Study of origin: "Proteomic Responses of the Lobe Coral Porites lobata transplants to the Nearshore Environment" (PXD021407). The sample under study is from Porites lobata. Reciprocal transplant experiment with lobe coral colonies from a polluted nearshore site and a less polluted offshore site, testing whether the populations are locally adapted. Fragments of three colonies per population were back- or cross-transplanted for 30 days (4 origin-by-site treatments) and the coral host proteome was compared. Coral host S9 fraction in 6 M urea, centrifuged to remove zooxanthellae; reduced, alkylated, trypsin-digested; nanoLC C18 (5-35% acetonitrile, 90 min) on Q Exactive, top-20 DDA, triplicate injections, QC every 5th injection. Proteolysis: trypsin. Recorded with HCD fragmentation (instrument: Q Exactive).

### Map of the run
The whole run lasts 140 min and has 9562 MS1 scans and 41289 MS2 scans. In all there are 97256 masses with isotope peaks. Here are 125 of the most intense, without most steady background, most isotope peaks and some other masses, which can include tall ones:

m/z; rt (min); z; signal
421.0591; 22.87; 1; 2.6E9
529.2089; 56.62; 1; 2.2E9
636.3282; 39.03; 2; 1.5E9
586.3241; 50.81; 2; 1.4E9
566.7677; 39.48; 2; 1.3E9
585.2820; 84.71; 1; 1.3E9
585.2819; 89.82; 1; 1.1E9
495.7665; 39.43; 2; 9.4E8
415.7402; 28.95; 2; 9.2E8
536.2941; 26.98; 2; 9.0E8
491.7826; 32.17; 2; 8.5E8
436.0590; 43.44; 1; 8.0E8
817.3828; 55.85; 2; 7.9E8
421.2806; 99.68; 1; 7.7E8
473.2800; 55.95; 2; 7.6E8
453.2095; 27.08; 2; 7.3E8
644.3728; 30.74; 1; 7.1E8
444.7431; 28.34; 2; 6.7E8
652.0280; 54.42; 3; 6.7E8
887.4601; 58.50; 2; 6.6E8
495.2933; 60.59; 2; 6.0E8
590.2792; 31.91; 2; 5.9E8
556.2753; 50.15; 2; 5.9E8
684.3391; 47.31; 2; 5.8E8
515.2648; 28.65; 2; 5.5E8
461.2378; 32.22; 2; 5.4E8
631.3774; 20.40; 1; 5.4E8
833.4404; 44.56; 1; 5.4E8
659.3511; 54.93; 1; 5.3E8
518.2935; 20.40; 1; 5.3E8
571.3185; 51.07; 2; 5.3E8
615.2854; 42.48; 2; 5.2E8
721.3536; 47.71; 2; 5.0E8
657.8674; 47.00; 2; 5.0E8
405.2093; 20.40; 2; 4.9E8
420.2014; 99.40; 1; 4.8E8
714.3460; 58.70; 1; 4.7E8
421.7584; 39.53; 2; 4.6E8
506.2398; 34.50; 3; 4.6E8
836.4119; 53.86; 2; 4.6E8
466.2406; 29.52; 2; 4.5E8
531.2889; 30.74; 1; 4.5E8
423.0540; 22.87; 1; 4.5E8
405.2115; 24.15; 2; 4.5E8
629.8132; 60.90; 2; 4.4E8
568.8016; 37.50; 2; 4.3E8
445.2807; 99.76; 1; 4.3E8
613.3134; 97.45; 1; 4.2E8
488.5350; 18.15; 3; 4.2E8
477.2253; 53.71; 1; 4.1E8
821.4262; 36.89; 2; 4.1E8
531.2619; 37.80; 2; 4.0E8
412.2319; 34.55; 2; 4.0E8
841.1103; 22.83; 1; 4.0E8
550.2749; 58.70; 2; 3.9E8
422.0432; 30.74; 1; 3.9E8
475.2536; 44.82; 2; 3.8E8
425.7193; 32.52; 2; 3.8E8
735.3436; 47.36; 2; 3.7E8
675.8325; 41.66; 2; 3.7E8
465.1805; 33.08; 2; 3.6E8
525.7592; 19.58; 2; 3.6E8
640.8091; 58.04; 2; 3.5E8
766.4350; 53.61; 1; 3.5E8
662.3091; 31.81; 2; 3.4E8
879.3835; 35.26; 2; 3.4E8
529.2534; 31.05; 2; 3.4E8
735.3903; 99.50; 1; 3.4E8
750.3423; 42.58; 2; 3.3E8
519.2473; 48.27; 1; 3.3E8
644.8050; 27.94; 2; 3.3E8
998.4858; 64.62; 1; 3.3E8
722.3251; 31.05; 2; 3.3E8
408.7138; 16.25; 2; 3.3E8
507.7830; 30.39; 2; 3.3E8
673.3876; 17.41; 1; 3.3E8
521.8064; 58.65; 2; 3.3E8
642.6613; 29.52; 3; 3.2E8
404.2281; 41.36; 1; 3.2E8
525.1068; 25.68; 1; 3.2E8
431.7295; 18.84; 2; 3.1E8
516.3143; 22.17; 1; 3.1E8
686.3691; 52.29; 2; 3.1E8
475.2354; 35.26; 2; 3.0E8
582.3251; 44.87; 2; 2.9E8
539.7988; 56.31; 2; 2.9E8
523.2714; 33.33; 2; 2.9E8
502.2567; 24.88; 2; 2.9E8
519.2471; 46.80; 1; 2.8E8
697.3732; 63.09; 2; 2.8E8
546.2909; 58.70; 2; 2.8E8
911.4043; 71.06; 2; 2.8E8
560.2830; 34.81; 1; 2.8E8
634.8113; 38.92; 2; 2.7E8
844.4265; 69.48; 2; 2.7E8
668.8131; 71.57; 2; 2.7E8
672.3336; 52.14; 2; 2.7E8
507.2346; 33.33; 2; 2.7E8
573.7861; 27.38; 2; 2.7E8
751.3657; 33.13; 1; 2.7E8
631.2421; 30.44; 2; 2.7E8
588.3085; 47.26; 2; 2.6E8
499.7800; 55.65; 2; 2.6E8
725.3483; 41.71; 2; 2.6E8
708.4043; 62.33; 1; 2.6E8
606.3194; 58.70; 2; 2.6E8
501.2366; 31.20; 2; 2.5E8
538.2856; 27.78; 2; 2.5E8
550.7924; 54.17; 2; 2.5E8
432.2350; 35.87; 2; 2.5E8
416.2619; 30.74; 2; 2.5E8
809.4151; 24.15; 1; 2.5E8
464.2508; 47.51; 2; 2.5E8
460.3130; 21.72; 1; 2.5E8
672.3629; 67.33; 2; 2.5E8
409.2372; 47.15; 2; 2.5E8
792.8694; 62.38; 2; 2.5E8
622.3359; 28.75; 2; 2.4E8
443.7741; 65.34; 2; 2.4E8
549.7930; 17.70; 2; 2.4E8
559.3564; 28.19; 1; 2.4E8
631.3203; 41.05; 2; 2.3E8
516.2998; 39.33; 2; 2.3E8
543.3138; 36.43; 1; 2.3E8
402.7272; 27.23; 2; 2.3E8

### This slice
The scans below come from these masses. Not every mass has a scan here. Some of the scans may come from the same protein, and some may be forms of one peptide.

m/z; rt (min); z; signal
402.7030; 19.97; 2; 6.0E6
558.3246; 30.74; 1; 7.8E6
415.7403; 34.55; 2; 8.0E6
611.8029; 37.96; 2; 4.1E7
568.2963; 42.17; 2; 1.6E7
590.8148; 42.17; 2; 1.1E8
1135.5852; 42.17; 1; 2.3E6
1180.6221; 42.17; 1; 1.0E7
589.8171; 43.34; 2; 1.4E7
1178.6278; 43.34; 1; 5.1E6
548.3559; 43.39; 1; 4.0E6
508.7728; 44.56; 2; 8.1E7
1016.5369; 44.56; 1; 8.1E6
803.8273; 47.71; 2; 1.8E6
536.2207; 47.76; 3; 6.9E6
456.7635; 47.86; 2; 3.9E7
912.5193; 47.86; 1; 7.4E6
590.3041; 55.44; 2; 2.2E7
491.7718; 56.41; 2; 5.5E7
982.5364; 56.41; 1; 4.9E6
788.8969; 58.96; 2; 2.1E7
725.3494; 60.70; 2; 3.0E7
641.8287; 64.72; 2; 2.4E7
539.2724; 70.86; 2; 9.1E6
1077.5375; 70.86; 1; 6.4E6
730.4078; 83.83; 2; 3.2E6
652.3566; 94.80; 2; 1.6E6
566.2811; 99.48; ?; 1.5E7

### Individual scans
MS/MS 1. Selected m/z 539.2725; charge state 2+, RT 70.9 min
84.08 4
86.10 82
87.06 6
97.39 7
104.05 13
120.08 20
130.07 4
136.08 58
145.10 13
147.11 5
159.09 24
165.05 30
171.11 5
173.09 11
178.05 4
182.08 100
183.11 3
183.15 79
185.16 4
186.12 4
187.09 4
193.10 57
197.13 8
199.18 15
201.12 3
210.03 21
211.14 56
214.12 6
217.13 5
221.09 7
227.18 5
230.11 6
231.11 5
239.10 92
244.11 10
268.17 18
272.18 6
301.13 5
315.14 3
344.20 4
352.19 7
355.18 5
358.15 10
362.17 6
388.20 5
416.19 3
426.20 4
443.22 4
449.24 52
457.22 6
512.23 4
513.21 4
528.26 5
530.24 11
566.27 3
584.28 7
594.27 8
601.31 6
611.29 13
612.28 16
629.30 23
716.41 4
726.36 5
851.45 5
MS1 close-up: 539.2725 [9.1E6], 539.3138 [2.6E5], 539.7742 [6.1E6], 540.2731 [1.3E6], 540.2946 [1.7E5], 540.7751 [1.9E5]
Assignments: [(182.08, "y1"), (239.10, "y2"), (86.10, "Imm-L/I"), (183.15, "PI-CO internal"), (136.08, "Imm-Y"), (211.14, "PI internal"), (449.24, "y4"), (159.09, "Imm-W"), (629.30, "b6"), (268.17, "PIG internal"), (612.28, "b6-NH3"), (611.29, "b6-H2O"), (145.10, "a2"), (530.24, "b5"), (173.09, "b2"), (358.15, "GWN internal"), (244.11, "GW internal"), (197.13, "VP internal"), (352.19, "y3"), (221.09, "y2-H2O"), (601.31, "a6"), (230.11, "b3"), (214.12, "NV internal"), (457.22, "GWNV internal"), (87.06, "Imm-N"), (301.13, "WN internal"), (388.20, "a4"), (726.36, "b7"), (171.11, "IG internal"), (512.23, "b5-H2O"), (513.21, "b5-NH3"), (186.12, "NV-CO internal"), (416.19, "b4"), (315.14, "AGW internal")]
Rank 1: TAGWNVPIGY (0.99)
Source protein: Transferrin-like domain-containing protein (PLOB_00008571, A0ABN8NAB6)

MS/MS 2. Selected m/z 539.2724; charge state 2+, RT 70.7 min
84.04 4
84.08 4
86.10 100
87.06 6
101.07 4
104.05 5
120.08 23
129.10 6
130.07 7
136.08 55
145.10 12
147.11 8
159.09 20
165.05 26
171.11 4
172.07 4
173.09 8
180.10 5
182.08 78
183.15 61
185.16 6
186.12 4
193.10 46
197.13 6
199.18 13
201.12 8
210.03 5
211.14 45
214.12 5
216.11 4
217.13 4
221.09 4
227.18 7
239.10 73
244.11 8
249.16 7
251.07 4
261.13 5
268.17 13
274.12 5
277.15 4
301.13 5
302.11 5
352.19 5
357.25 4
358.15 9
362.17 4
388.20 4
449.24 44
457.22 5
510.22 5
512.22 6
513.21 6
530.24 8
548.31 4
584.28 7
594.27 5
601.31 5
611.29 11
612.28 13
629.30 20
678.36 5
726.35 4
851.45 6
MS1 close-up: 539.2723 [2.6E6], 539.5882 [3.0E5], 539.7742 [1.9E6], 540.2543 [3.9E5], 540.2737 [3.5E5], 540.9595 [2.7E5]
The same precursor as scan 1 and at about the same time. The peaks in common include scan 1's b2, b5, b6, b7, y1, y2, y3 and y4.
Assignments: [(86.10, "Imm-L/I"), (182.08, "y1"), (239.10, "y2"), (183.15, "PI-CO internal"), (136.08, "Imm-Y"), (211.14, "PI internal"), (449.24, "y4"), (159.09, "Imm-W"), (629.30, "b6"), (268.17, "PIG internal"), (612.28, "b6-NH3"), (145.10, "a2"), (611.29, "b6-H2O"), (358.15, "GWN internal"), (173.09, "b2"), (530.24, "b5"), (244.11, "GW internal"), (197.13, "VP internal"), (513.21, "b5-NH3"), (87.06, "Imm-N"), (512.22, "b5-H2O"), (352.19, "y3"), (301.13, "WN internal"), (214.12, "NV internal"), (457.22, "GWNV internal"), (601.31, "a6"), (221.09, "y2-H2O"), (186.12, "NV-CO internal"), (171.11, "IG internal"), (216.11, "GW-CO internal"), (726.35, "b7")]
Rank 1: TAGWNVPIGY (0.99)
Source protein: Transferrin-like domain-containing protein (PLOB_00008571, A0ABN8NAB6)

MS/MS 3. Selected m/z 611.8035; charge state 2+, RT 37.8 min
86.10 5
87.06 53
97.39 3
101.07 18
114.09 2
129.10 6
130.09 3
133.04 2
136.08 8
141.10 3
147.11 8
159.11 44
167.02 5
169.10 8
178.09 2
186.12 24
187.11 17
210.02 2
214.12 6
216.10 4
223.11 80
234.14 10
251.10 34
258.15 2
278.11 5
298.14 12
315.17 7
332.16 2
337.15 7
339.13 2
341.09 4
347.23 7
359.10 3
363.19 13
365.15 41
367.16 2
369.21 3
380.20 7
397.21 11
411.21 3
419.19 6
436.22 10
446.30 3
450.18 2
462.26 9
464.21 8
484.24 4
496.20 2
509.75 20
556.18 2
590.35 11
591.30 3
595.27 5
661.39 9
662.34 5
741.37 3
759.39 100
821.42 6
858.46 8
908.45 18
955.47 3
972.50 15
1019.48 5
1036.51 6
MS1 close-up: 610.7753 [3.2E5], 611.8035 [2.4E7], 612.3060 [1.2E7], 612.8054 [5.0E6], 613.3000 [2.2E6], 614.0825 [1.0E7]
Assignments: -
Rank 1: unidentified

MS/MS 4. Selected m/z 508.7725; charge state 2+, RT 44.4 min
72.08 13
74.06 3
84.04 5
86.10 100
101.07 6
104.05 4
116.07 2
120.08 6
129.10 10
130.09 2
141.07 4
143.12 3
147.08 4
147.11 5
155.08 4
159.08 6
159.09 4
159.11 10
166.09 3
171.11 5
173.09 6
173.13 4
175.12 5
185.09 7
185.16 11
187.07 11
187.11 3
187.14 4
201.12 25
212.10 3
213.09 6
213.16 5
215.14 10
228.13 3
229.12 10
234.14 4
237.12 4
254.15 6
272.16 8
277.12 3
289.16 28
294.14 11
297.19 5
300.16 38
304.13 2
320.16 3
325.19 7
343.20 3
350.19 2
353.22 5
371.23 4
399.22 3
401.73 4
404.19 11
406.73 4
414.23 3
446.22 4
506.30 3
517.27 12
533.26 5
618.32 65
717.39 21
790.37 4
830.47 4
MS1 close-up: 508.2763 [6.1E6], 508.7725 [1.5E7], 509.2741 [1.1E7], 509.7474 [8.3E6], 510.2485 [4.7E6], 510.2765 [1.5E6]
Assignments: [(86.10, "Imm-L/I"), (618.32, "y6"), (300.16, "b3"), (289.16, "y3"), (201.12, "VT internal"), (717.39, "y7"), (72.08, "Imm-V"), (517.27, "y5"), (404.19, "y4"), (185.16, "LV-CO internal"), (187.07, "b2"), (215.14, "TL internal"), (229.12, "DL internal"), (272.16, "a3"), (159.08, "a2"), (213.16, "LV internal"), (175.12, "y1"), (173.13, "VT-CO internal"), (830.47, "y8"), (371.23, "a4"), (187.14, "TL-CO internal"), (406.73, "y8-H2O^2"), (399.22, "b4"), (74.06, "Imm-T"), (350.19, "y7-H2O^2")]
Rank 1: ADLVTLDGGR (0.99)
Source protein: Transferrin-like domain-containing protein (PLOB_00008571, A0ABN8NAB6)

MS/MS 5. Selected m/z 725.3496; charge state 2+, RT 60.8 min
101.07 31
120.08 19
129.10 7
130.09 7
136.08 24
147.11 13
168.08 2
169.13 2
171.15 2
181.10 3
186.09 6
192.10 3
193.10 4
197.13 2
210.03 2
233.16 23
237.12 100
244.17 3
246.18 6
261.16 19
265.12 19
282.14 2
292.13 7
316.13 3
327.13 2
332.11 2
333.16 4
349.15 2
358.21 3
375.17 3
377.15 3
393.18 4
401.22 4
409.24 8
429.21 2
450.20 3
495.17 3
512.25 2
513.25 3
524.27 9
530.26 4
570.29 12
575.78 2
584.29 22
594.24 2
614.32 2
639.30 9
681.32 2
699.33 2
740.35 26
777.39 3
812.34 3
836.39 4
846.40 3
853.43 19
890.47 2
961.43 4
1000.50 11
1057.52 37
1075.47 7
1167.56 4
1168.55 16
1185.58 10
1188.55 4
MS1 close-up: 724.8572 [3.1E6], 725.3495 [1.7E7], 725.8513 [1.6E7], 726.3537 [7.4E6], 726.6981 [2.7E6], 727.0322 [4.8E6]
Assignments: -
Rank 1: no reliable match

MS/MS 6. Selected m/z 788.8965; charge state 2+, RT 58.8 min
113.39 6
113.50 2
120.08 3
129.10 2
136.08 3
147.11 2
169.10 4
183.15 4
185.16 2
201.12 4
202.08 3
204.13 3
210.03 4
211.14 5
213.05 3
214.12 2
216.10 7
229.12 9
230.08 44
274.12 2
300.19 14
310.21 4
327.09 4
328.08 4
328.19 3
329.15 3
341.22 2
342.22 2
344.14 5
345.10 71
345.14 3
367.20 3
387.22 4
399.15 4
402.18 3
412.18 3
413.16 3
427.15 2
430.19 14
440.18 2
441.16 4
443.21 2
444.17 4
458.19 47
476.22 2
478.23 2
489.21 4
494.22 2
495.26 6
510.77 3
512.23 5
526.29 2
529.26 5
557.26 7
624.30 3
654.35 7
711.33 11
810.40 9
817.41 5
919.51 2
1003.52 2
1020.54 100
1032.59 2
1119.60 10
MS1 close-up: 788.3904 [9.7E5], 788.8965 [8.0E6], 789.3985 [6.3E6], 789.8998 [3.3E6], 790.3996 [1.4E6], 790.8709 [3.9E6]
Assignments: [(1020.54, "y9"), (345.10, "b3"), (458.19, "b4"), (230.08, "b2"), (300.19, "IVS internal"), (430.19, "a4"), (711.33, "y6"), (1119.60, "y10"), (810.40, "y7"), (229.12, "DL internal"), (557.26, "b5"), (654.35, "PIVSEQ internal"), (495.26, "y4"), (344.14, "DDL internal"), (529.26, "a5"), (211.14, "PI internal"), (327.09, "b3-H2O"), (201.12, "DL-CO internal"), (310.21, "LVP internal"), (441.16, "b4-NH3"), (183.15, "PI-CO internal"), (328.08, "b3-NH3"), (624.30, "y5"), (213.05, "b2-NH3"), (328.19, "DLV internal"), (367.20, "y3"), (204.13, "y2"), (345.14, "SEQ internal"), (202.08, "a2"), (136.08, "Imm-Y"), (510.77, "y9^2"), (526.29, "PIVSE internal"), (478.23, "y4-NH3"), (147.11, "y1"), (129.10, "y1-H2O"), (440.18, "b4-H2O"), (443.21, "DDLV internal")]
Rank 1: NDDLVPIVSEQYGK (0.99)
Source protein: Transferrin-like domain-containing protein (PLOB_00008571, A0ABN8NAB6)

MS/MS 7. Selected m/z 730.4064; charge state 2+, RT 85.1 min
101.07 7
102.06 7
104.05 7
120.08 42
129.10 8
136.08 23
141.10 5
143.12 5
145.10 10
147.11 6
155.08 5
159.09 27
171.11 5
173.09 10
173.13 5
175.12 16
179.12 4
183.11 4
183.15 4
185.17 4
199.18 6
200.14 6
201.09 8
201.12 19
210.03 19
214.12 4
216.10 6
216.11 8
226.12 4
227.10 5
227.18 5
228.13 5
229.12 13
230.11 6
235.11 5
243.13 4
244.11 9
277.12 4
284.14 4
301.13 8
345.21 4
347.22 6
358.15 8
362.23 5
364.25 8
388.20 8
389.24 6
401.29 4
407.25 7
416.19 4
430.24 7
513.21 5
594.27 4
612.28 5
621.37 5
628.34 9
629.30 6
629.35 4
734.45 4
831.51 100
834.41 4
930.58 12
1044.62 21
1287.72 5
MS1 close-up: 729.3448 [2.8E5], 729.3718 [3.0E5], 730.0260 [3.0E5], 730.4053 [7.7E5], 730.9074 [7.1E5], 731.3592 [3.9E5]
Compared with scan 1, the neutral mass is about 382.27 Da heavier. Shared peaks include scan 1's b2, b3, b4 and b6. Moved by the same mass: scan 1's y2 to 621.37 (y5 here), y3 to 734.45 (y6 here), y4 to 831.51 (y7 here).
Assignments: [(831.51, "y7"), (159.09, "Imm-W"), (136.08, "Imm-Y"), (1044.62, "y9"), (175.12, "y1"), (930.58, "y8"), (173.09, "b2"), (145.10, "a2"), (244.11, "GW internal"), (388.20, "a4"), (358.15, "GWN internal"), (216.11, "GW-CO internal"), (301.13, "WN internal"), (199.18, "LL-CO internal"), (629.30, "b6"), (230.11, "b3"), (1287.72, "y11"), (171.11, "IG internal"), (227.18, "LL internal"), (612.28, "b6-NH3"), (621.37, "y5"), (513.21, "b5-NH3"), (143.12, "IG-CO internal"), (155.08, "b2-H2O"), (416.19, "b4"), (401.29, "y3"), (214.12, "NV internal"), (734.45, "y6")]
Rank 1: TAGWNVPIGYLLR (0.99)
Source protein: Transferrin-like domain-containing protein (PLOB_00008571, A0ABN8NAB6)

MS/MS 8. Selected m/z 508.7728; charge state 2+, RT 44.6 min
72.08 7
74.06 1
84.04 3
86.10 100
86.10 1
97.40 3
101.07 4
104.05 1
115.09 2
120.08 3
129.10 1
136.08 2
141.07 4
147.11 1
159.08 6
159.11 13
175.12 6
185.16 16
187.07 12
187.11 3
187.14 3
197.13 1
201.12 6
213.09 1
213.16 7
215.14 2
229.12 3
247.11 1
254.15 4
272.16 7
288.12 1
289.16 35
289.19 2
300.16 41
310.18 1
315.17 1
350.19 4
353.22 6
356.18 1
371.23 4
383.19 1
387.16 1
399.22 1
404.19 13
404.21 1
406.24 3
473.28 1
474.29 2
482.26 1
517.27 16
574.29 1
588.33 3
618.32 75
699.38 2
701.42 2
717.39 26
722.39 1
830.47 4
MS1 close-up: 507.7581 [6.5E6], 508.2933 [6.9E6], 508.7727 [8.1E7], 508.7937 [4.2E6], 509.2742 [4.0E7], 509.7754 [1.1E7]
Same precursor as scan 4 and at about the same time. The peaks in common include that scan's b4, y1, y3, y4, y5, y6, y7 and y8.
Assignments: [(86.10, "Imm-L/I"), (618.32, "y6"), (300.16, "b3"), (289.16, "y3"), (717.39, "y7"), (517.27, "y5"), (185.16, "LV-CO internal"), (404.19, "y4"), (187.07, "b2"), (72.08, "Imm-V"), (213.16, "LV internal"), (272.16, "a3"), (201.12, "VT internal"), (159.08, "a2"), (175.12, "y1"), (830.47, "y8"), (371.23, "a4"), (350.19, "y7-H2O^2"), (229.12, "DL internal"), (187.14, "TL-CO internal"), (215.14, "TL internal"), (699.38, "y7-H2O"), (399.22, "b4"), (74.06, "Imm-T"), (197.13, "TL-H2O internal"), (387.16, "y4-NH3"), (482.26, "b5-H2O")]
Rank 1: ADLVTLDGGR (0.99)
Source protein: Transferrin-like domain-containing protein (PLOB_00008571, A0ABN8NAB6)

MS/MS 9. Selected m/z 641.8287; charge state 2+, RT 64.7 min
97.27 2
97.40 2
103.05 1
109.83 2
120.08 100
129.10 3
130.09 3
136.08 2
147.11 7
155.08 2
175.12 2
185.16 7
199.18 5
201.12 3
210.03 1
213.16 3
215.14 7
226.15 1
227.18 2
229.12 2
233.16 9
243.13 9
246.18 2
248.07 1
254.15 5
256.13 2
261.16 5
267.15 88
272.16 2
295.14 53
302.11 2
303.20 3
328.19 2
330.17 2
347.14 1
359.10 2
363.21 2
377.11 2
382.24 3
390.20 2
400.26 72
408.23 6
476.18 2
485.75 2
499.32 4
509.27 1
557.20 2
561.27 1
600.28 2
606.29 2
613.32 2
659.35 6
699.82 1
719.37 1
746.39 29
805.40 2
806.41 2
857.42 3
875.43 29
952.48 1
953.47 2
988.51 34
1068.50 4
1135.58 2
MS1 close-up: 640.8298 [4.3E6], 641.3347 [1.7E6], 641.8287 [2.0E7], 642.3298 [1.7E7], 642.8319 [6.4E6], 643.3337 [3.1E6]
Assignments: [(120.08, "Imm-F"), (267.15, "a2"), (400.26, "y4"), (295.14, "b2"), (988.51, "y9"), (875.43, "y8"), (746.39, "y7"), (243.13, "LE internal"), (233.16, "FL-CO internal"), (215.14, "LE-CO internal"), (147.11, "y1"), (408.23, "b3"), (659.35, "y6"), (254.15, "VPG internal"), (261.16, "FL internal"), (499.32, "y5"), (129.10, "y1-H2O"), (382.24, "y4-H2O"), (857.42, "y8-H2O"), (303.20, "y3"), (130.09, "y1-NH3"), (155.08, "PG internal"), (485.75, "y9-H2O^2"), (330.17, "LES internal"), (1135.58, "y10"), (246.18, "y2"), (606.29, "b5-H2O"), (390.20, "FLE internal"), (476.18, "ESC(cam)V internal"), (377.11, "ESC(cam) internal"), (359.10, "ESC(cam)-H2O internal"), (248.07, "SC(cam) internal"), (347.14, "SC(cam)V internal")]
Rank 1: FFLESC(cam)VPGVK (0.99)
Source protein: Transferrin-like domain-containing protein (PLOB_00008571, A0ABN8NAB6)

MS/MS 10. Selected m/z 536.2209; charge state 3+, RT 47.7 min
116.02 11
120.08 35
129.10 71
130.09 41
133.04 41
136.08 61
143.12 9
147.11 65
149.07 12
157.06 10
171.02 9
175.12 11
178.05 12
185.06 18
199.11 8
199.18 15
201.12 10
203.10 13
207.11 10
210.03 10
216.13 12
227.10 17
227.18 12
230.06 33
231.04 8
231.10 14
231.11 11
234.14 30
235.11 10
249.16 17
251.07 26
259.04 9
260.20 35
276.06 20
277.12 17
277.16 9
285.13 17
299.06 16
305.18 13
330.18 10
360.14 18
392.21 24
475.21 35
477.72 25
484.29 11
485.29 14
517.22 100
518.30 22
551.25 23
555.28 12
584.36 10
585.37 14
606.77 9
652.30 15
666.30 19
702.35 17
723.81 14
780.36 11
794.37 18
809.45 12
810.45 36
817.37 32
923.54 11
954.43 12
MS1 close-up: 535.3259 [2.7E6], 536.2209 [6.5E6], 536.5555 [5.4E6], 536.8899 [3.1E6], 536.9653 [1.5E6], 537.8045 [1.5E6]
Assignments: [(129.10, "y1-H2O"), (147.11, "y1"), (136.08, "Imm-Y"), (133.04, "a1"), (130.09, "y1-NH3"), (120.08, "Imm-F"), (817.37, "y7"), (234.14, "y2"), (477.72, "y8^2"), (392.21, "y4"), (551.25, "y9^2"), (276.06, "b2"), (666.30, "y11^2"), (702.35, "y6"), (723.81, "y12^2"), (305.18, "y3"), (555.28, "y5"), (954.43, "y8"), (216.13, "y2-H2O"), (606.77, "y10-H2O^2")]
Rank 1: C(cam)DTEFHDFYSASK (0.99)
Source protein: Transferrin-like domain-containing protein (PLOB_00008571, A0ABN8NAB6)

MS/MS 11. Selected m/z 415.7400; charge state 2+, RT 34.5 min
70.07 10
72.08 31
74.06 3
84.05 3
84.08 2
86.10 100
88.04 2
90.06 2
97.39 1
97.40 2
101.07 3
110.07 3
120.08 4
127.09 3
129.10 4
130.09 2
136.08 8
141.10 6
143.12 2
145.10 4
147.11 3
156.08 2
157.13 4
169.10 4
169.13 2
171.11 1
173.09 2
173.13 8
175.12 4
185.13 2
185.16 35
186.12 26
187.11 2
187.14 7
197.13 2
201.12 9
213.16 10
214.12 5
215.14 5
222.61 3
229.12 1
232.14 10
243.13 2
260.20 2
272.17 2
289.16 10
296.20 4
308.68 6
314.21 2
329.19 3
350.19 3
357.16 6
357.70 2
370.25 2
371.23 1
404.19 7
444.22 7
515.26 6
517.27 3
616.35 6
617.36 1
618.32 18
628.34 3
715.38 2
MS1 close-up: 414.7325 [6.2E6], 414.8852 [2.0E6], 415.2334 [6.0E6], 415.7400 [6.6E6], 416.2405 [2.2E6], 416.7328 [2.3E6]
Compared with scan 4, the neutral mass is about 186.06 Da lighter. Recurring here: scan 4's y1, y3, y4, y5 and y6. Shifted by that mass: scan 4's b4 to 213.16 (b2 here).
Assignments: [(86.10, "Imm-L/I"), (185.16, "a2"), (72.08, "Imm-V"), (618.32, "y6"), (232.14, "y2"), (289.16, "y3"), (213.16, "b2"), (201.12, "VT internal"), (173.13, "VT-CO internal"), (187.14, "TL-CO internal"), (404.19, "y4"), (215.14, "TL internal"), (175.12, "y1"), (296.20, "b3-H2O"), (517.27, "y5"), (74.06, "Imm-T"), (350.19, "y7-H2O^2"), (197.13, "TL-H2O internal"), (314.21, "b3"), (88.04, "Imm-D"), (229.12, "LD internal")]
Rank 1: LVTLDGGR (0.99)
Source protein: Transferrin-like domain-containing protein (PLOB_00008571, A0ABN8NAB6)

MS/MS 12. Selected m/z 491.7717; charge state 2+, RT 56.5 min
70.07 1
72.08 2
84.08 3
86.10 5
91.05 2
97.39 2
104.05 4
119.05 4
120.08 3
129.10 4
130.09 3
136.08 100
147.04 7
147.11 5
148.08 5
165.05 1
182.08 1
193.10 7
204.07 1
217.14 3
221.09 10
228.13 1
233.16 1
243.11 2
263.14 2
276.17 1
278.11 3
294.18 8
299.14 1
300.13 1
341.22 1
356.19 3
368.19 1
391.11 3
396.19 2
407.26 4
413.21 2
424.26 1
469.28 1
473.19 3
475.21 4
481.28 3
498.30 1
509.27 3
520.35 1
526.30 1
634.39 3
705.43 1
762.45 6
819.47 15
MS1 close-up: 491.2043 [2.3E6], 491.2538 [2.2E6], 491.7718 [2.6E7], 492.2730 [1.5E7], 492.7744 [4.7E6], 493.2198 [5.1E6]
Assignments: [(136.08, "Imm-Y"), (819.47, "y8"), (221.09, "b2"), (294.18, "y2"), (193.10, "a2"), (762.45, "y7"), (86.10, "Imm-L/I"), (147.11, "y1"), (407.26, "y3"), (129.10, "y1-H2O"), (278.11, "b3"), (120.08, "Imm-F"), (356.19, "GANL internal"), (130.09, "y1-NH3"), (84.08, "Imm-K-NH3"), (634.39, "y5"), (243.11, "GAN internal"), (520.35, "y4"), (341.22, "NLL internal"), (228.13, "NL internal"), (705.43, "y6"), (300.13, "GGAN internal"), (276.17, "y2-H2O")]
Rank 1: YGGANLLFK (0.99)
Source protein: Transferrin-like domain-containing protein (PLOB_00008571, A0ABN8NAB6)

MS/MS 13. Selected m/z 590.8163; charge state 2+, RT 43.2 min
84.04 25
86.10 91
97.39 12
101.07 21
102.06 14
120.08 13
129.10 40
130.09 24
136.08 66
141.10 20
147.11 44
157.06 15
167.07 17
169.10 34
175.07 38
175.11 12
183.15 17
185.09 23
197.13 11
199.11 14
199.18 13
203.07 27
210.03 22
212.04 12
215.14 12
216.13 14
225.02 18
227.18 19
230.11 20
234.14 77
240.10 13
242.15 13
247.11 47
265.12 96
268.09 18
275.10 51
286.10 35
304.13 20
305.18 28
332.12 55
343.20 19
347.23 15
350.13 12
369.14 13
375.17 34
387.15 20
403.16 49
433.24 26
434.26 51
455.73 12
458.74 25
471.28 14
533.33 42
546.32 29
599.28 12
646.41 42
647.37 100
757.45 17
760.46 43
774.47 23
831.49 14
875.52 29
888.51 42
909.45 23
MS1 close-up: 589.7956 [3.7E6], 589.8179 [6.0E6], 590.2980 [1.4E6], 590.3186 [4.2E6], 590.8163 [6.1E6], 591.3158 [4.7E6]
Assignments: [(86.10, "Imm-L/I"), (234.14, "y2"), (434.26, "y4"), (147.11, "y1"), (646.41, "y6"), (533.33, "y5"), (129.10, "y1-H2O"), (175.07, "a2"), (286.10, "b3-H2O"), (875.52, "y8"), (203.07, "b2"), (84.04, "Imm-Q-NH3"), (130.09, "y1-NH3"), (774.47, "y7"), (101.07, "Imm-Q"), (387.15, "b4-H2O"), (343.20, "TQL internal"), (757.45, "y7-NH3"), (347.23, "y3"), (216.13, "y2-H2O")]
Rank 1: DSTTQLVSISK with an M+2 precursor (0.90)
Source protein: Transferrin-like domain-containing protein (PLOB_00008571, A0ABN8NAB6)

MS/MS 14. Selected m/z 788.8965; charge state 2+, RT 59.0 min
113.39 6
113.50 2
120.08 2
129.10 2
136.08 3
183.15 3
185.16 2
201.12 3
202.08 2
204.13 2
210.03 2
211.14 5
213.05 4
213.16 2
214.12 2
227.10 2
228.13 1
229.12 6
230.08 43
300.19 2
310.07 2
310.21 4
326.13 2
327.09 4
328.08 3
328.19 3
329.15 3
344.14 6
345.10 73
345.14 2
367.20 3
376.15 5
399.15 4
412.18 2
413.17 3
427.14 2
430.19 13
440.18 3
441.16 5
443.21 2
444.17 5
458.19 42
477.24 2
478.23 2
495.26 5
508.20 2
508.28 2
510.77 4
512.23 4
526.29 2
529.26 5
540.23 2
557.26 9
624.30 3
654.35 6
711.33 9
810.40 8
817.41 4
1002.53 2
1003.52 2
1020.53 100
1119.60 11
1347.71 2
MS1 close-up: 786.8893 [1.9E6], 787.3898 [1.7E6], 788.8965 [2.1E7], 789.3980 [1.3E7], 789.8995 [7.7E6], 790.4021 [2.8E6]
The same precursor as scan 6 and at about the same time. The peaks in common include scan 6's y3, y4, y5, y6, y7, y9, y9^2 and y10.
Assignments: [(1020.53, "y9"), (345.10, "b3"), (230.08, "b2"), (458.19, "b4"), (430.19, "a4"), (1119.60, "y10"), (711.33, "y6"), (557.26, "b5"), (810.40, "y7"), (654.35, "PIVSEQ internal"), (229.12, "DL internal"), (344.14, "DDL internal"), (529.26, "a5"), (495.26, "y4"), (211.14, "PI internal"), (441.16, "b4-NH3"), (310.21, "LVP internal"), (327.09, "b3-H2O"), (510.77, "y9^2"), (213.05, "b2-NH3"), (183.15, "PI-CO internal"), (367.20, "y3"), (328.08, "b3-NH3"), (624.30, "y5"), (201.12, "DL-CO internal"), (440.18, "b4-H2O"), (328.19, "DLV internal"), (136.08, "Imm-Y"), (1002.53, "y9-H2O"), (477.24, "y4-H2O"), (478.23, "y4-NH3"), (345.14, "SEQ internal"), (1347.71, "y12"), (526.29, "PIVSE internal"), (300.19, "IVS internal"), (202.08, "a2"), (204.13, "y2"), (443.21, "DDLV internal"), (1003.52, "y9-NH3"), (508.20, "SEQY internal"), (213.16, "LV internal"), (185.16, "LV-CO internal"), (129.10, "y1-H2O"), (540.23, "b5-NH3")]
Rank 1: NDDLVPIVSEQYGK (0.99)
Source protein: Transferrin-like domain-containing protein (PLOB_00008571, A0ABN8NAB6)

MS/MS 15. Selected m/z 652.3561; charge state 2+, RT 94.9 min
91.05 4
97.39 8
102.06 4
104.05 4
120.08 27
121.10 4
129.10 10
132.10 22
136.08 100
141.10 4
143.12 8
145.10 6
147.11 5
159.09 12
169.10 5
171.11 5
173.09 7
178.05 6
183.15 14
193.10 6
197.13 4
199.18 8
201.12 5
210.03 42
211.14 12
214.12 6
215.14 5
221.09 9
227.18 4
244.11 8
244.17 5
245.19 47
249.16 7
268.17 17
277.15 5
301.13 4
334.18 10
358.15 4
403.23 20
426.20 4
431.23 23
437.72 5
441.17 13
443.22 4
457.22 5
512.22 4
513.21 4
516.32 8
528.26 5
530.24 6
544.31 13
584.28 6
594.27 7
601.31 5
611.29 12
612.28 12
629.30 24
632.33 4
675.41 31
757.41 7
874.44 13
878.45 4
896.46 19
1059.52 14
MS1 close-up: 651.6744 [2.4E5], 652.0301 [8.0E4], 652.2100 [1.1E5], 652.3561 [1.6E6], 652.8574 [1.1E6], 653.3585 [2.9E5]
Relative to scan 7, the neutral mass is about 156.10 Da lighter. Shared peaks include that scan's b2 and b6. Moved by the same mass: scan 7's y3 to 245.19 (y2 here), y7 to 675.41 (y6 here).
Assignments: [(136.08, "Imm-Y"), (245.19, "y2"), (675.41, "y6"), (629.30, "b6"), (431.23, "PIGY internal"), (132.10, "y1"), (896.46, "b9"), (268.17, "PIG internal"), (183.15, "PI-CO internal"), (1059.52, "b10"), (544.31, "PIGYL internal"), (211.14, "PI internal"), (612.28, "b6-NH3"), (159.09, "Imm-W"), (611.29, "b6-H2O"), (334.18, "IGY internal"), (221.09, "GY internal"), (143.12, "IG-CO internal"), (244.11, "GW internal"), (173.09, "b2"), (249.16, "YL-CO internal"), (193.10, "GY-CO internal"), (145.10, "a2"), (214.12, "NV internal"), (530.24, "b5"), (601.31, "a6"), (171.11, "IG internal"), (457.22, "GWNV internal"), (277.15, "YL internal"), (512.22, "b5-H2O"), (227.18, "y2-H2O"), (513.21, "b5-NH3"), (358.15, "GWN internal"), (301.13, "WN internal"), (878.45, "b9-H2O"), (197.13, "VP internal")]
Rank 1: TAGWNVPIGYLL (0.99)
Source protein: Transferrin-like domain-containing protein (PLOB_00008571, A0ABN8NAB6)

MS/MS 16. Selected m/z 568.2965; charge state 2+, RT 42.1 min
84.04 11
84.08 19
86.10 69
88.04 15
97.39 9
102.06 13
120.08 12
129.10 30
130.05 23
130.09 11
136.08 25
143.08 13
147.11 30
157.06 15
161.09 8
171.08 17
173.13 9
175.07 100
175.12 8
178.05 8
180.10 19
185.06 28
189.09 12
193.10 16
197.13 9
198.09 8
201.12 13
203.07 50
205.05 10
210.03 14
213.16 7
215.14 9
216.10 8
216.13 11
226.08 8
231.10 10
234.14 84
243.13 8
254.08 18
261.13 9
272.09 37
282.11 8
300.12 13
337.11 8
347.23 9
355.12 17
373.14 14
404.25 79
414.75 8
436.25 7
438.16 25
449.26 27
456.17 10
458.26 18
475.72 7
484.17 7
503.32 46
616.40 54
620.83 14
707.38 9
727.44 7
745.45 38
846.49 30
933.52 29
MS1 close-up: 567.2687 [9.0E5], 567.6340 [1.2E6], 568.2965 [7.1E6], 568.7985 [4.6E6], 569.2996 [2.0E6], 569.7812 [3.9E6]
Assignments: [(175.07, "a2"), (234.14, "y2"), (404.25, "y4"), (86.10, "Imm-L/I"), (616.40, "y6"), (203.07, "b2"), (503.32, "y5"), (745.45, "y7"), (272.09, "b3-H2O"), (129.10, "y1-H2O"), (846.49, "y8"), (147.11, "y1"), (933.52, "y9"), (185.06, "b2-H2O"), (84.08, "Imm-K-NH3"), (458.26, "y9-H2O^2"), (171.08, "ST-H2O internal"), (88.04, "a1"), (373.14, "b4-H2O"), (102.06, "Imm-E"), (201.12, "IS internal"), (189.09, "ST internal"), (84.04, "Imm-E-H2O"), (130.09, "y1-NH3"), (216.13, "y2-H2O"), (231.10, "TE internal"), (173.13, "IS-CO internal"), (347.23, "y3"), (215.14, "EL-CO internal"), (161.09, "ST-CO internal"), (243.13, "EL internal"), (414.75, "y8-H2O^2"), (727.44, "y7-H2O"), (213.16, "LV internal")]
Rank 1: DSSTELVGISK (0.99)
Source protein: a variant or close relative of Transferrin-like domain-containing protein (PLOB_00008571, A0ABN8NAB6)

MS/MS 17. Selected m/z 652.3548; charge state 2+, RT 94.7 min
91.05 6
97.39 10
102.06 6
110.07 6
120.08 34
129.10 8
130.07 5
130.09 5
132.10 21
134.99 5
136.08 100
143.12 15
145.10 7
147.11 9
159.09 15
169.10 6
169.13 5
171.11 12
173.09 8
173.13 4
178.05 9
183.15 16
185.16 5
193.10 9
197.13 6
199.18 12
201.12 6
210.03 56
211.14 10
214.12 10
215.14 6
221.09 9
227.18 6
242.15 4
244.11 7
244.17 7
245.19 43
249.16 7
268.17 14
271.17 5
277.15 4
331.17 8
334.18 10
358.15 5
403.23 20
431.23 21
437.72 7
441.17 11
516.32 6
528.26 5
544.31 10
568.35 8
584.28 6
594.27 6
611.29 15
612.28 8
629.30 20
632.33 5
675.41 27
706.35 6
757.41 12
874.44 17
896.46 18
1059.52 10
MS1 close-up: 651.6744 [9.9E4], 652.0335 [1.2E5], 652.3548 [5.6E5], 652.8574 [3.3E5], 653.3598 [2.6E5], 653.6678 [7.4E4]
Same precursor as scan 15 and at about the same time. Recurring here: that scan's b2, b6, b9, b10, y1, y2 and y6.
Assignments: [(136.08, "Imm-Y"), (245.19, "y2"), (675.41, "y6"), (132.10, "y1"), (431.23, "PIGY internal"), (629.30, "b6"), (896.46, "b9"), (159.09, "Imm-W"), (611.29, "b6-H2O"), (268.17, "PIG internal"), (1059.52, "b10"), (544.31, "PIGYL internal"), (334.18, "IGY internal"), (612.28, "b6-NH3"), (173.09, "b2"), (145.10, "a2"), (227.18, "y2-H2O"), (358.15, "GWN internal")]
Rank 1: TAGWNVPIGYLL (0.80)
Source protein: Transferrin-like domain-containing protein (PLOB_00008571, A0ABN8NAB6), if the peptide is right

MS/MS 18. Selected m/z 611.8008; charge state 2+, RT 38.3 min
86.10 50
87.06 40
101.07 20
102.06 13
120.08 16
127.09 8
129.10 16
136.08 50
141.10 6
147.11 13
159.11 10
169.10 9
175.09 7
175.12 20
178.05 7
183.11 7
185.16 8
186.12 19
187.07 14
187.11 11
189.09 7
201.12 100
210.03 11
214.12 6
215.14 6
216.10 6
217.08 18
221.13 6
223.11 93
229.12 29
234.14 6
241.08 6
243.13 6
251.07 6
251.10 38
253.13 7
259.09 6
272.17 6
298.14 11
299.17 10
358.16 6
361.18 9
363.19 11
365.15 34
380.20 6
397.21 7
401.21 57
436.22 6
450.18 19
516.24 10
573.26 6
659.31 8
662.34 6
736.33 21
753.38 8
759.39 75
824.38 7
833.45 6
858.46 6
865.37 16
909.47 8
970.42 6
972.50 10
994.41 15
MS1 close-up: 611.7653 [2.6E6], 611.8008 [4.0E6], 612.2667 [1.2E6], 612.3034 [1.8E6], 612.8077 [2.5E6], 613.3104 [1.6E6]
Assignments: -
Rank 1: not identified

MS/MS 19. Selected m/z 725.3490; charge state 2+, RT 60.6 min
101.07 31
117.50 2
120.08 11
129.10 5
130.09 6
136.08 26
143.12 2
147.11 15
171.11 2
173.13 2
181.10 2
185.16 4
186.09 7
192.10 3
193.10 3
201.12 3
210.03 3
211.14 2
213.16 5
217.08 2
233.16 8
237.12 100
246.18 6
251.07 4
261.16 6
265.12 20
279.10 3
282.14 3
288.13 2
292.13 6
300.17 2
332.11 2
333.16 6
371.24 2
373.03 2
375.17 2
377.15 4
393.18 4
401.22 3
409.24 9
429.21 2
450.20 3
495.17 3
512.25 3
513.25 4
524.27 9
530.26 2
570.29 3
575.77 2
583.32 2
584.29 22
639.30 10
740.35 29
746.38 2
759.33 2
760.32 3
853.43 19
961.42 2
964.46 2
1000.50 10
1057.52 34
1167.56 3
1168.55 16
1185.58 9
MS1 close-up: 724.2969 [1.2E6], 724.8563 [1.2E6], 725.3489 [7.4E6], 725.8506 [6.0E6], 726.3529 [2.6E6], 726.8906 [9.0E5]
Assignments: -
Rank 1: no confident match

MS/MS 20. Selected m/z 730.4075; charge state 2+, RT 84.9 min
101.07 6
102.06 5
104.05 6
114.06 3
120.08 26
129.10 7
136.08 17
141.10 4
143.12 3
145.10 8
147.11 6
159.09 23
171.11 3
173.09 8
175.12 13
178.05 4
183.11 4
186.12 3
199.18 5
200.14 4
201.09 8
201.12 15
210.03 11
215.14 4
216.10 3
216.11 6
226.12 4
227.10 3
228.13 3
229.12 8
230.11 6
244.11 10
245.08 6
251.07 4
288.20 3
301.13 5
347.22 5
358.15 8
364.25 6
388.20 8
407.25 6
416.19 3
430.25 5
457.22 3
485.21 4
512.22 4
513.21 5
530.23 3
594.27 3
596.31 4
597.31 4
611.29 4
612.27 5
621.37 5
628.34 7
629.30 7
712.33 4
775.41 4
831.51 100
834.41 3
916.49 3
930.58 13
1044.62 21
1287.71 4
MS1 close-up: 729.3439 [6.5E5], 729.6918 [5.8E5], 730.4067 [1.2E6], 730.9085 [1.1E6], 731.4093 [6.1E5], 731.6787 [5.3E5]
The same precursor as scan 7 and at about the same time. Recurring here: scan 7's b4, b6, y1, y5, y7, y8, y9 and y11.
Assignments: [(831.51, "y7"), (159.09, "Imm-W"), (1044.62, "y9"), (136.08, "Imm-Y"), (175.12, "y1"), (930.58, "y8"), (244.11, "GW internal"), (145.10, "a2"), (358.15, "GWN internal"), (173.09, "b2"), (388.20, "a4"), (629.30, "b6"), (216.11, "GW-CO internal"), (230.11, "b3"), (301.13, "WN internal"), (513.21, "b5-NH3"), (612.27, "b6-NH3"), (621.37, "y5"), (1287.71, "y11"), (611.29, "b6-H2O"), (512.22, "b5-H2O"), (457.22, "GWNV internal"), (530.23, "b5"), (416.19, "b4"), (143.12, "IG-CO internal"), (171.11, "IG internal"), (288.20, "y2")]
Rank 1: TAGWNVPIGYLLR (0.99)
Source protein: Transferrin-like domain-containing protein (PLOB_00008571, A0ABN8NAB6)

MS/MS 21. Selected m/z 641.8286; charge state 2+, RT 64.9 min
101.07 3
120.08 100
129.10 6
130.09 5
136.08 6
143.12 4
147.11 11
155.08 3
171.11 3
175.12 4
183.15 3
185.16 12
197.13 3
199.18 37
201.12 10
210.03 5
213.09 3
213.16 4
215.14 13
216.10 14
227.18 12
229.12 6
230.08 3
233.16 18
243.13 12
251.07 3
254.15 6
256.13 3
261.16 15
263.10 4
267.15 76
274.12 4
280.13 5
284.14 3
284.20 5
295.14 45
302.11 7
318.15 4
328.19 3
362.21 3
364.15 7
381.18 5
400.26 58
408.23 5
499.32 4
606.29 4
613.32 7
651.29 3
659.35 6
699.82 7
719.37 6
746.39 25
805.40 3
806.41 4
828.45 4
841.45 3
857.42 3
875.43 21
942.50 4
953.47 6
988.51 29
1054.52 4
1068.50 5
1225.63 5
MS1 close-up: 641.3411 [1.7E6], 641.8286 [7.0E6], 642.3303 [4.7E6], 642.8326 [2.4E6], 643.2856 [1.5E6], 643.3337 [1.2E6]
The same precursor as scan 9 and at about the same time. Shared peaks include that scan's b3, y1, y4, y5, y6, y7, y8 and y9.
Assignments: [(120.08, "Imm-F"), (267.15, "a2"), (400.26, "y4"), (295.14, "b2"), (988.51, "y9"), (746.39, "y7"), (875.43, "y8"), (233.16, "FL-CO internal"), (261.16, "FL internal"), (215.14, "LE-CO internal"), (243.13, "LE internal"), (147.11, "y1"), (254.15, "VPG internal"), (129.10, "y1-H2O"), (659.35, "y6"), (408.23, "b3"), (130.09, "y1-NH3"), (499.32, "y5"), (606.29, "b5-H2O"), (155.08, "PG internal"), (197.13, "VP internal"), (857.42, "y8-H2O")]
Rank 1: FFLESC(cam)VPGVK (0.99)
Source protein: Transferrin-like domain-containing protein (PLOB_00008571, A0ABN8NAB6)

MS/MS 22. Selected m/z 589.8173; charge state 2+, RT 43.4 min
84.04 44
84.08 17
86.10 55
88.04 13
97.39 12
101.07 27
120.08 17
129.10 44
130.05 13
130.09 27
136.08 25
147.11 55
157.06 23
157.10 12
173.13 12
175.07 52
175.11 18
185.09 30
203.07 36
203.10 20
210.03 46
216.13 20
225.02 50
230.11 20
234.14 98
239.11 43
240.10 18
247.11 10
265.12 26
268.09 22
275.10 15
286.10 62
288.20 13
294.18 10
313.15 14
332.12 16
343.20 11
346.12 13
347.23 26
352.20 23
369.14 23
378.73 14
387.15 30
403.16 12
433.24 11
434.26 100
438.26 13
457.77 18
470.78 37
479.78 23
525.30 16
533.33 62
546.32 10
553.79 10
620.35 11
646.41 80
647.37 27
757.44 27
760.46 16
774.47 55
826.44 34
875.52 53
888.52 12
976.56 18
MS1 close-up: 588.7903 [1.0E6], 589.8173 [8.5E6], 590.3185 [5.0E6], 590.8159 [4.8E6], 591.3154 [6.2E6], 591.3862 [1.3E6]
Assignments: [(434.26, "y4"), (234.14, "y2"), (646.41, "y6"), (286.10, "b3-H2O"), (533.33, "y5"), (86.10, "Imm-L/I"), (774.47, "y7"), (147.11, "y1"), (875.52, "y8"), (175.07, "a2"), (84.04, "Imm-Q-NH3"), (129.10, "y1-H2O"), (203.07, "b2"), (185.09, "TT-H2O internal"), (387.15, "b4-H2O"), (757.44, "y7-NH3"), (101.07, "Imm-Q"), (130.09, "y1-NH3"), (347.23, "y3"), (479.78, "y9-H2O^2"), (230.11, "TQ internal"), (203.10, "TT internal"), (216.13, "y2-H2O"), (976.56, "y9"), (175.11, "TT-CO internal"), (84.08, "Imm-K-NH3"), (378.73, "y7-H2O^2"), (88.04, "a1"), (438.26, "y8^2"), (343.20, "TQL internal")]
Rank 1: DSTTQLVSISK (0.99)
Source protein: Transferrin-like domain-containing protein (PLOB_00008571, A0ABN8NAB6)

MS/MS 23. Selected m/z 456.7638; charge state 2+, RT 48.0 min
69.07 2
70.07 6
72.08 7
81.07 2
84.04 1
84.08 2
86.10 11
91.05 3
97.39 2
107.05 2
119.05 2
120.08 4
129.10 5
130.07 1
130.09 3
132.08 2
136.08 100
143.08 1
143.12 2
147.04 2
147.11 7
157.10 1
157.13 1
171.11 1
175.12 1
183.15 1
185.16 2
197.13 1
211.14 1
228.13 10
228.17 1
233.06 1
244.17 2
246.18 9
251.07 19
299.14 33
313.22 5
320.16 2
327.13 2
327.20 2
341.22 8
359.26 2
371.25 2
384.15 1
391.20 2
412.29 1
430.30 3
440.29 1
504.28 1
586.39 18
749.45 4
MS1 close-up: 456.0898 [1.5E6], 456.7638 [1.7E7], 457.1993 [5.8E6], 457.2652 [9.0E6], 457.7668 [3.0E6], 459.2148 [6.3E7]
Assignments: [(136.08, "Imm-Y"), (299.14, "a2"), (586.39, "y6"), (86.10, "Imm-L/I"), (228.13, "GVA internal"), (246.18, "y2"), (341.22, "GVAI internal"), (147.11, "y1"), (72.08, "Imm-V"), (129.10, "y1-H2O"), (749.45, "y7"), (130.09, "y1-NH3"), (430.30, "y4"), (359.26, "y3"), (84.08, "Imm-K-NH3"), (327.13, "b2"), (391.20, "YGVA internal"), (143.12, "VA-CO internal"), (320.16, "YGV internal"), (412.29, "y4-H2O"), (384.15, "b3"), (228.17, "y2-H2O"), (171.11, "VA internal"), (157.10, "GV internal")]
Rank 1: YYGVAIVK (0.99)
Source protein: Transferrin-like domain-containing protein (PLOB_00008571, A0ABN8NAB6)

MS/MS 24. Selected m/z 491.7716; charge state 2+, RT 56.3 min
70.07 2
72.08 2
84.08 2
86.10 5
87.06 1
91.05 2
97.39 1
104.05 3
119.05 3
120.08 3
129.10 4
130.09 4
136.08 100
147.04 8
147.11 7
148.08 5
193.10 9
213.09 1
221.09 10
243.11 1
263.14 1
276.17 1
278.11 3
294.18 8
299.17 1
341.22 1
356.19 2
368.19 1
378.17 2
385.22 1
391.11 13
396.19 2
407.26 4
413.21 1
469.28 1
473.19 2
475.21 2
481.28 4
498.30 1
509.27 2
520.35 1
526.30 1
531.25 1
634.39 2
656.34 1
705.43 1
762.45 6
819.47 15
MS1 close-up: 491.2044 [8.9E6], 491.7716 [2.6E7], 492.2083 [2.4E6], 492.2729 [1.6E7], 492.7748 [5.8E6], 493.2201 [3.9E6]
Same precursor as scan 12 and at about the same time. The peaks in common include that scan's y1, y2, y3, y4, y5, y6, y7 and y8.
Assignments: [(136.08, "Imm-Y"), (819.47, "y8"), (221.09, "b2"), (193.10, "a2"), (294.18, "y2"), (147.11, "y1"), (762.45, "y7"), (86.10, "Imm-L/I"), (130.09, "y1-NH3"), (407.26, "y3"), (129.10, "y1-H2O"), (278.11, "b3"), (120.08, "Imm-F"), (634.39, "y5"), (84.08, "Imm-K-NH3"), (356.19, "GANL internal"), (705.43, "y6"), (520.35, "y4"), (243.11, "GAN internal"), (276.17, "y2-H2O"), (299.17, "ANL internal"), (341.22, "NLL internal"), (87.06, "Imm-N")]
Rank 1: YGGANLLFK (0.99)
Source protein: Transferrin-like domain-containing protein (PLOB_00008571, A0ABN8NAB6)

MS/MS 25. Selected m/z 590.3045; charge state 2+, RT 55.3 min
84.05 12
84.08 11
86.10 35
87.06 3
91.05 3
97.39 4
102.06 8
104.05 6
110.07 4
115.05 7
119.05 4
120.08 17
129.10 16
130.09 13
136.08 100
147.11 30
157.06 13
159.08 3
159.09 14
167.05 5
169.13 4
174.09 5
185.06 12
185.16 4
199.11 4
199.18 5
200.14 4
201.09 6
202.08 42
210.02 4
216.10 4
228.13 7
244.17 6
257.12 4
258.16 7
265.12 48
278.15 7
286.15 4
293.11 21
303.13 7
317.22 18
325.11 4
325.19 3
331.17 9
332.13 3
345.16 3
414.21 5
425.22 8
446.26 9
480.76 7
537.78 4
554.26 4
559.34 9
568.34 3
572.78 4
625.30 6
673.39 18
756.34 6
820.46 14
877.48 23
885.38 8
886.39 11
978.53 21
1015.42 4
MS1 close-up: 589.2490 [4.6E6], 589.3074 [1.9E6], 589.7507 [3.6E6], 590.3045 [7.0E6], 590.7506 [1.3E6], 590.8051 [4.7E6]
Assignments: [(202.08, "b2"), (86.10, "Imm-L/I"), (147.11, "y1"), (877.48, "y8"), (978.53, "y9"), (317.22, "y3"), (673.39, "y6"), (120.08, "Imm-F"), (129.10, "y1-H2O"), (820.46, "y7"), (130.09, "y1-NH3"), (84.05, "Imm-E-H2O"), (185.06, "b2-NH3"), (84.08, "Imm-K-NH3"), (559.34, "y5"), (446.26, "y4"), (102.06, "Imm-E"), (480.76, "y9-H2O^2"), (303.13, "b3"), (174.09, "a2"), (537.78, "y10-H2O^2"), (87.06, "Imm-N")]
Rank 1: SNTGFNLEGLK (0.99)
Source protein: Transferrin-like domain-containing protein (PLOB_00008571, A0ABN8NAB6)

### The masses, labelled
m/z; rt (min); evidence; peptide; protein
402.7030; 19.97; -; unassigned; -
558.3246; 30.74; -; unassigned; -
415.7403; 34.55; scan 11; LVTLDGGR; Transferrin-like domain-containing protein (A0ABN8NAB6)
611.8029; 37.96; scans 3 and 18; unassigned; -
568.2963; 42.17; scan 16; DSSTELVGISK; a variant or close relative of Transferrin-like domain-containing protein (A0ABN8NAB6)
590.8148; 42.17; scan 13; DSTTQLVSISK with an M+2 precursor; Transferrin-like domain-containing protein (A0ABN8NAB6)
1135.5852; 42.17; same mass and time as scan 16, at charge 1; DSSTELVGISK; a variant or close relative of Transferrin-like domain-containing protein (A0ABN8NAB6)
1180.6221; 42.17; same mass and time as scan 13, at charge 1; DSTTQLVSISK with an M+2 precursor; Transferrin-like domain-containing protein (A0ABN8NAB6)
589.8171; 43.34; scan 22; DSTTQLVSISK; Transferrin-like domain-containing protein (A0ABN8NAB6)
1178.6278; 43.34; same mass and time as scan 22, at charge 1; DSTTQLVSISK; Transferrin-like domain-containing protein (A0ABN8NAB6)
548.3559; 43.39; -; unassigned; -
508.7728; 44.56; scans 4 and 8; ADLVTLDGGR; Transferrin-like domain-containing protein (A0ABN8NAB6)
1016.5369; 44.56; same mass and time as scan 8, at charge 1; ADLVTLDGGR; Transferrin-like domain-containing protein (A0ABN8NAB6)
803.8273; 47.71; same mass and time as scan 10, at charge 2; C(cam)DTEFHDFYSASK; Transferrin-like domain-containing protein (A0ABN8NAB6)
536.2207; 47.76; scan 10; C(cam)DTEFHDFYSASK; Transferrin-like domain-containing protein (A0ABN8NAB6)
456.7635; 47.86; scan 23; YYGVAIVK; Transferrin-like domain-containing protein (A0ABN8NAB6)
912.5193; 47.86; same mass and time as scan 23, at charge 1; YYGVAIVK; Transferrin-like domain-containing protein (A0ABN8NAB6)
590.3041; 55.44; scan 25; SNTGFNLEGLK; Transferrin-like domain-containing protein (A0ABN8NAB6)
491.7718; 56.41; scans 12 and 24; YGGANLLFK; Transferrin-like domain-containing protein (A0ABN8NAB6)
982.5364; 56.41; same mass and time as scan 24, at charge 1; YGGANLLFK; Transferrin-like domain-containing protein (A0ABN8NAB6)
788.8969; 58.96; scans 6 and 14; NDDLVPIVSEQYGK; Transferrin-like domain-containing protein (A0ABN8NAB6)
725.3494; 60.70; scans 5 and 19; unassigned; -
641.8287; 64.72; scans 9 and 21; FFLESC(cam)VPGVK; Transferrin-like domain-containing protein (A0ABN8NAB6)
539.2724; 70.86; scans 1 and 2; TAGWNVPIGY; Transferrin-like domain-containing protein (A0ABN8NAB6)
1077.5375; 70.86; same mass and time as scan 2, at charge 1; TAGWNVPIGY; Transferrin-like domain-containing protein (A0ABN8NAB6)
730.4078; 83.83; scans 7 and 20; TAGWNVPIGYLLR; Transferrin-like domain-containing protein (A0ABN8NAB6)
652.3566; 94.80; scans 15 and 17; TAGWNVPIGYLL; Transferrin-like domain-containing protein (A0ABN8NAB6)
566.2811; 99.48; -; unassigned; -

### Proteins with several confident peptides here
- Scans 1, 2, 4, 6, 7, 8, 9, 10, 11, 12, 13, 14, 15, 16, 20, 21, 22, 23, 24 and 25: 13 peptides of Transferrin-like domain-containing protein (PLOB_00008571, A0ABN8NAB6) or of its close relatives. Scan 17 may belong here too.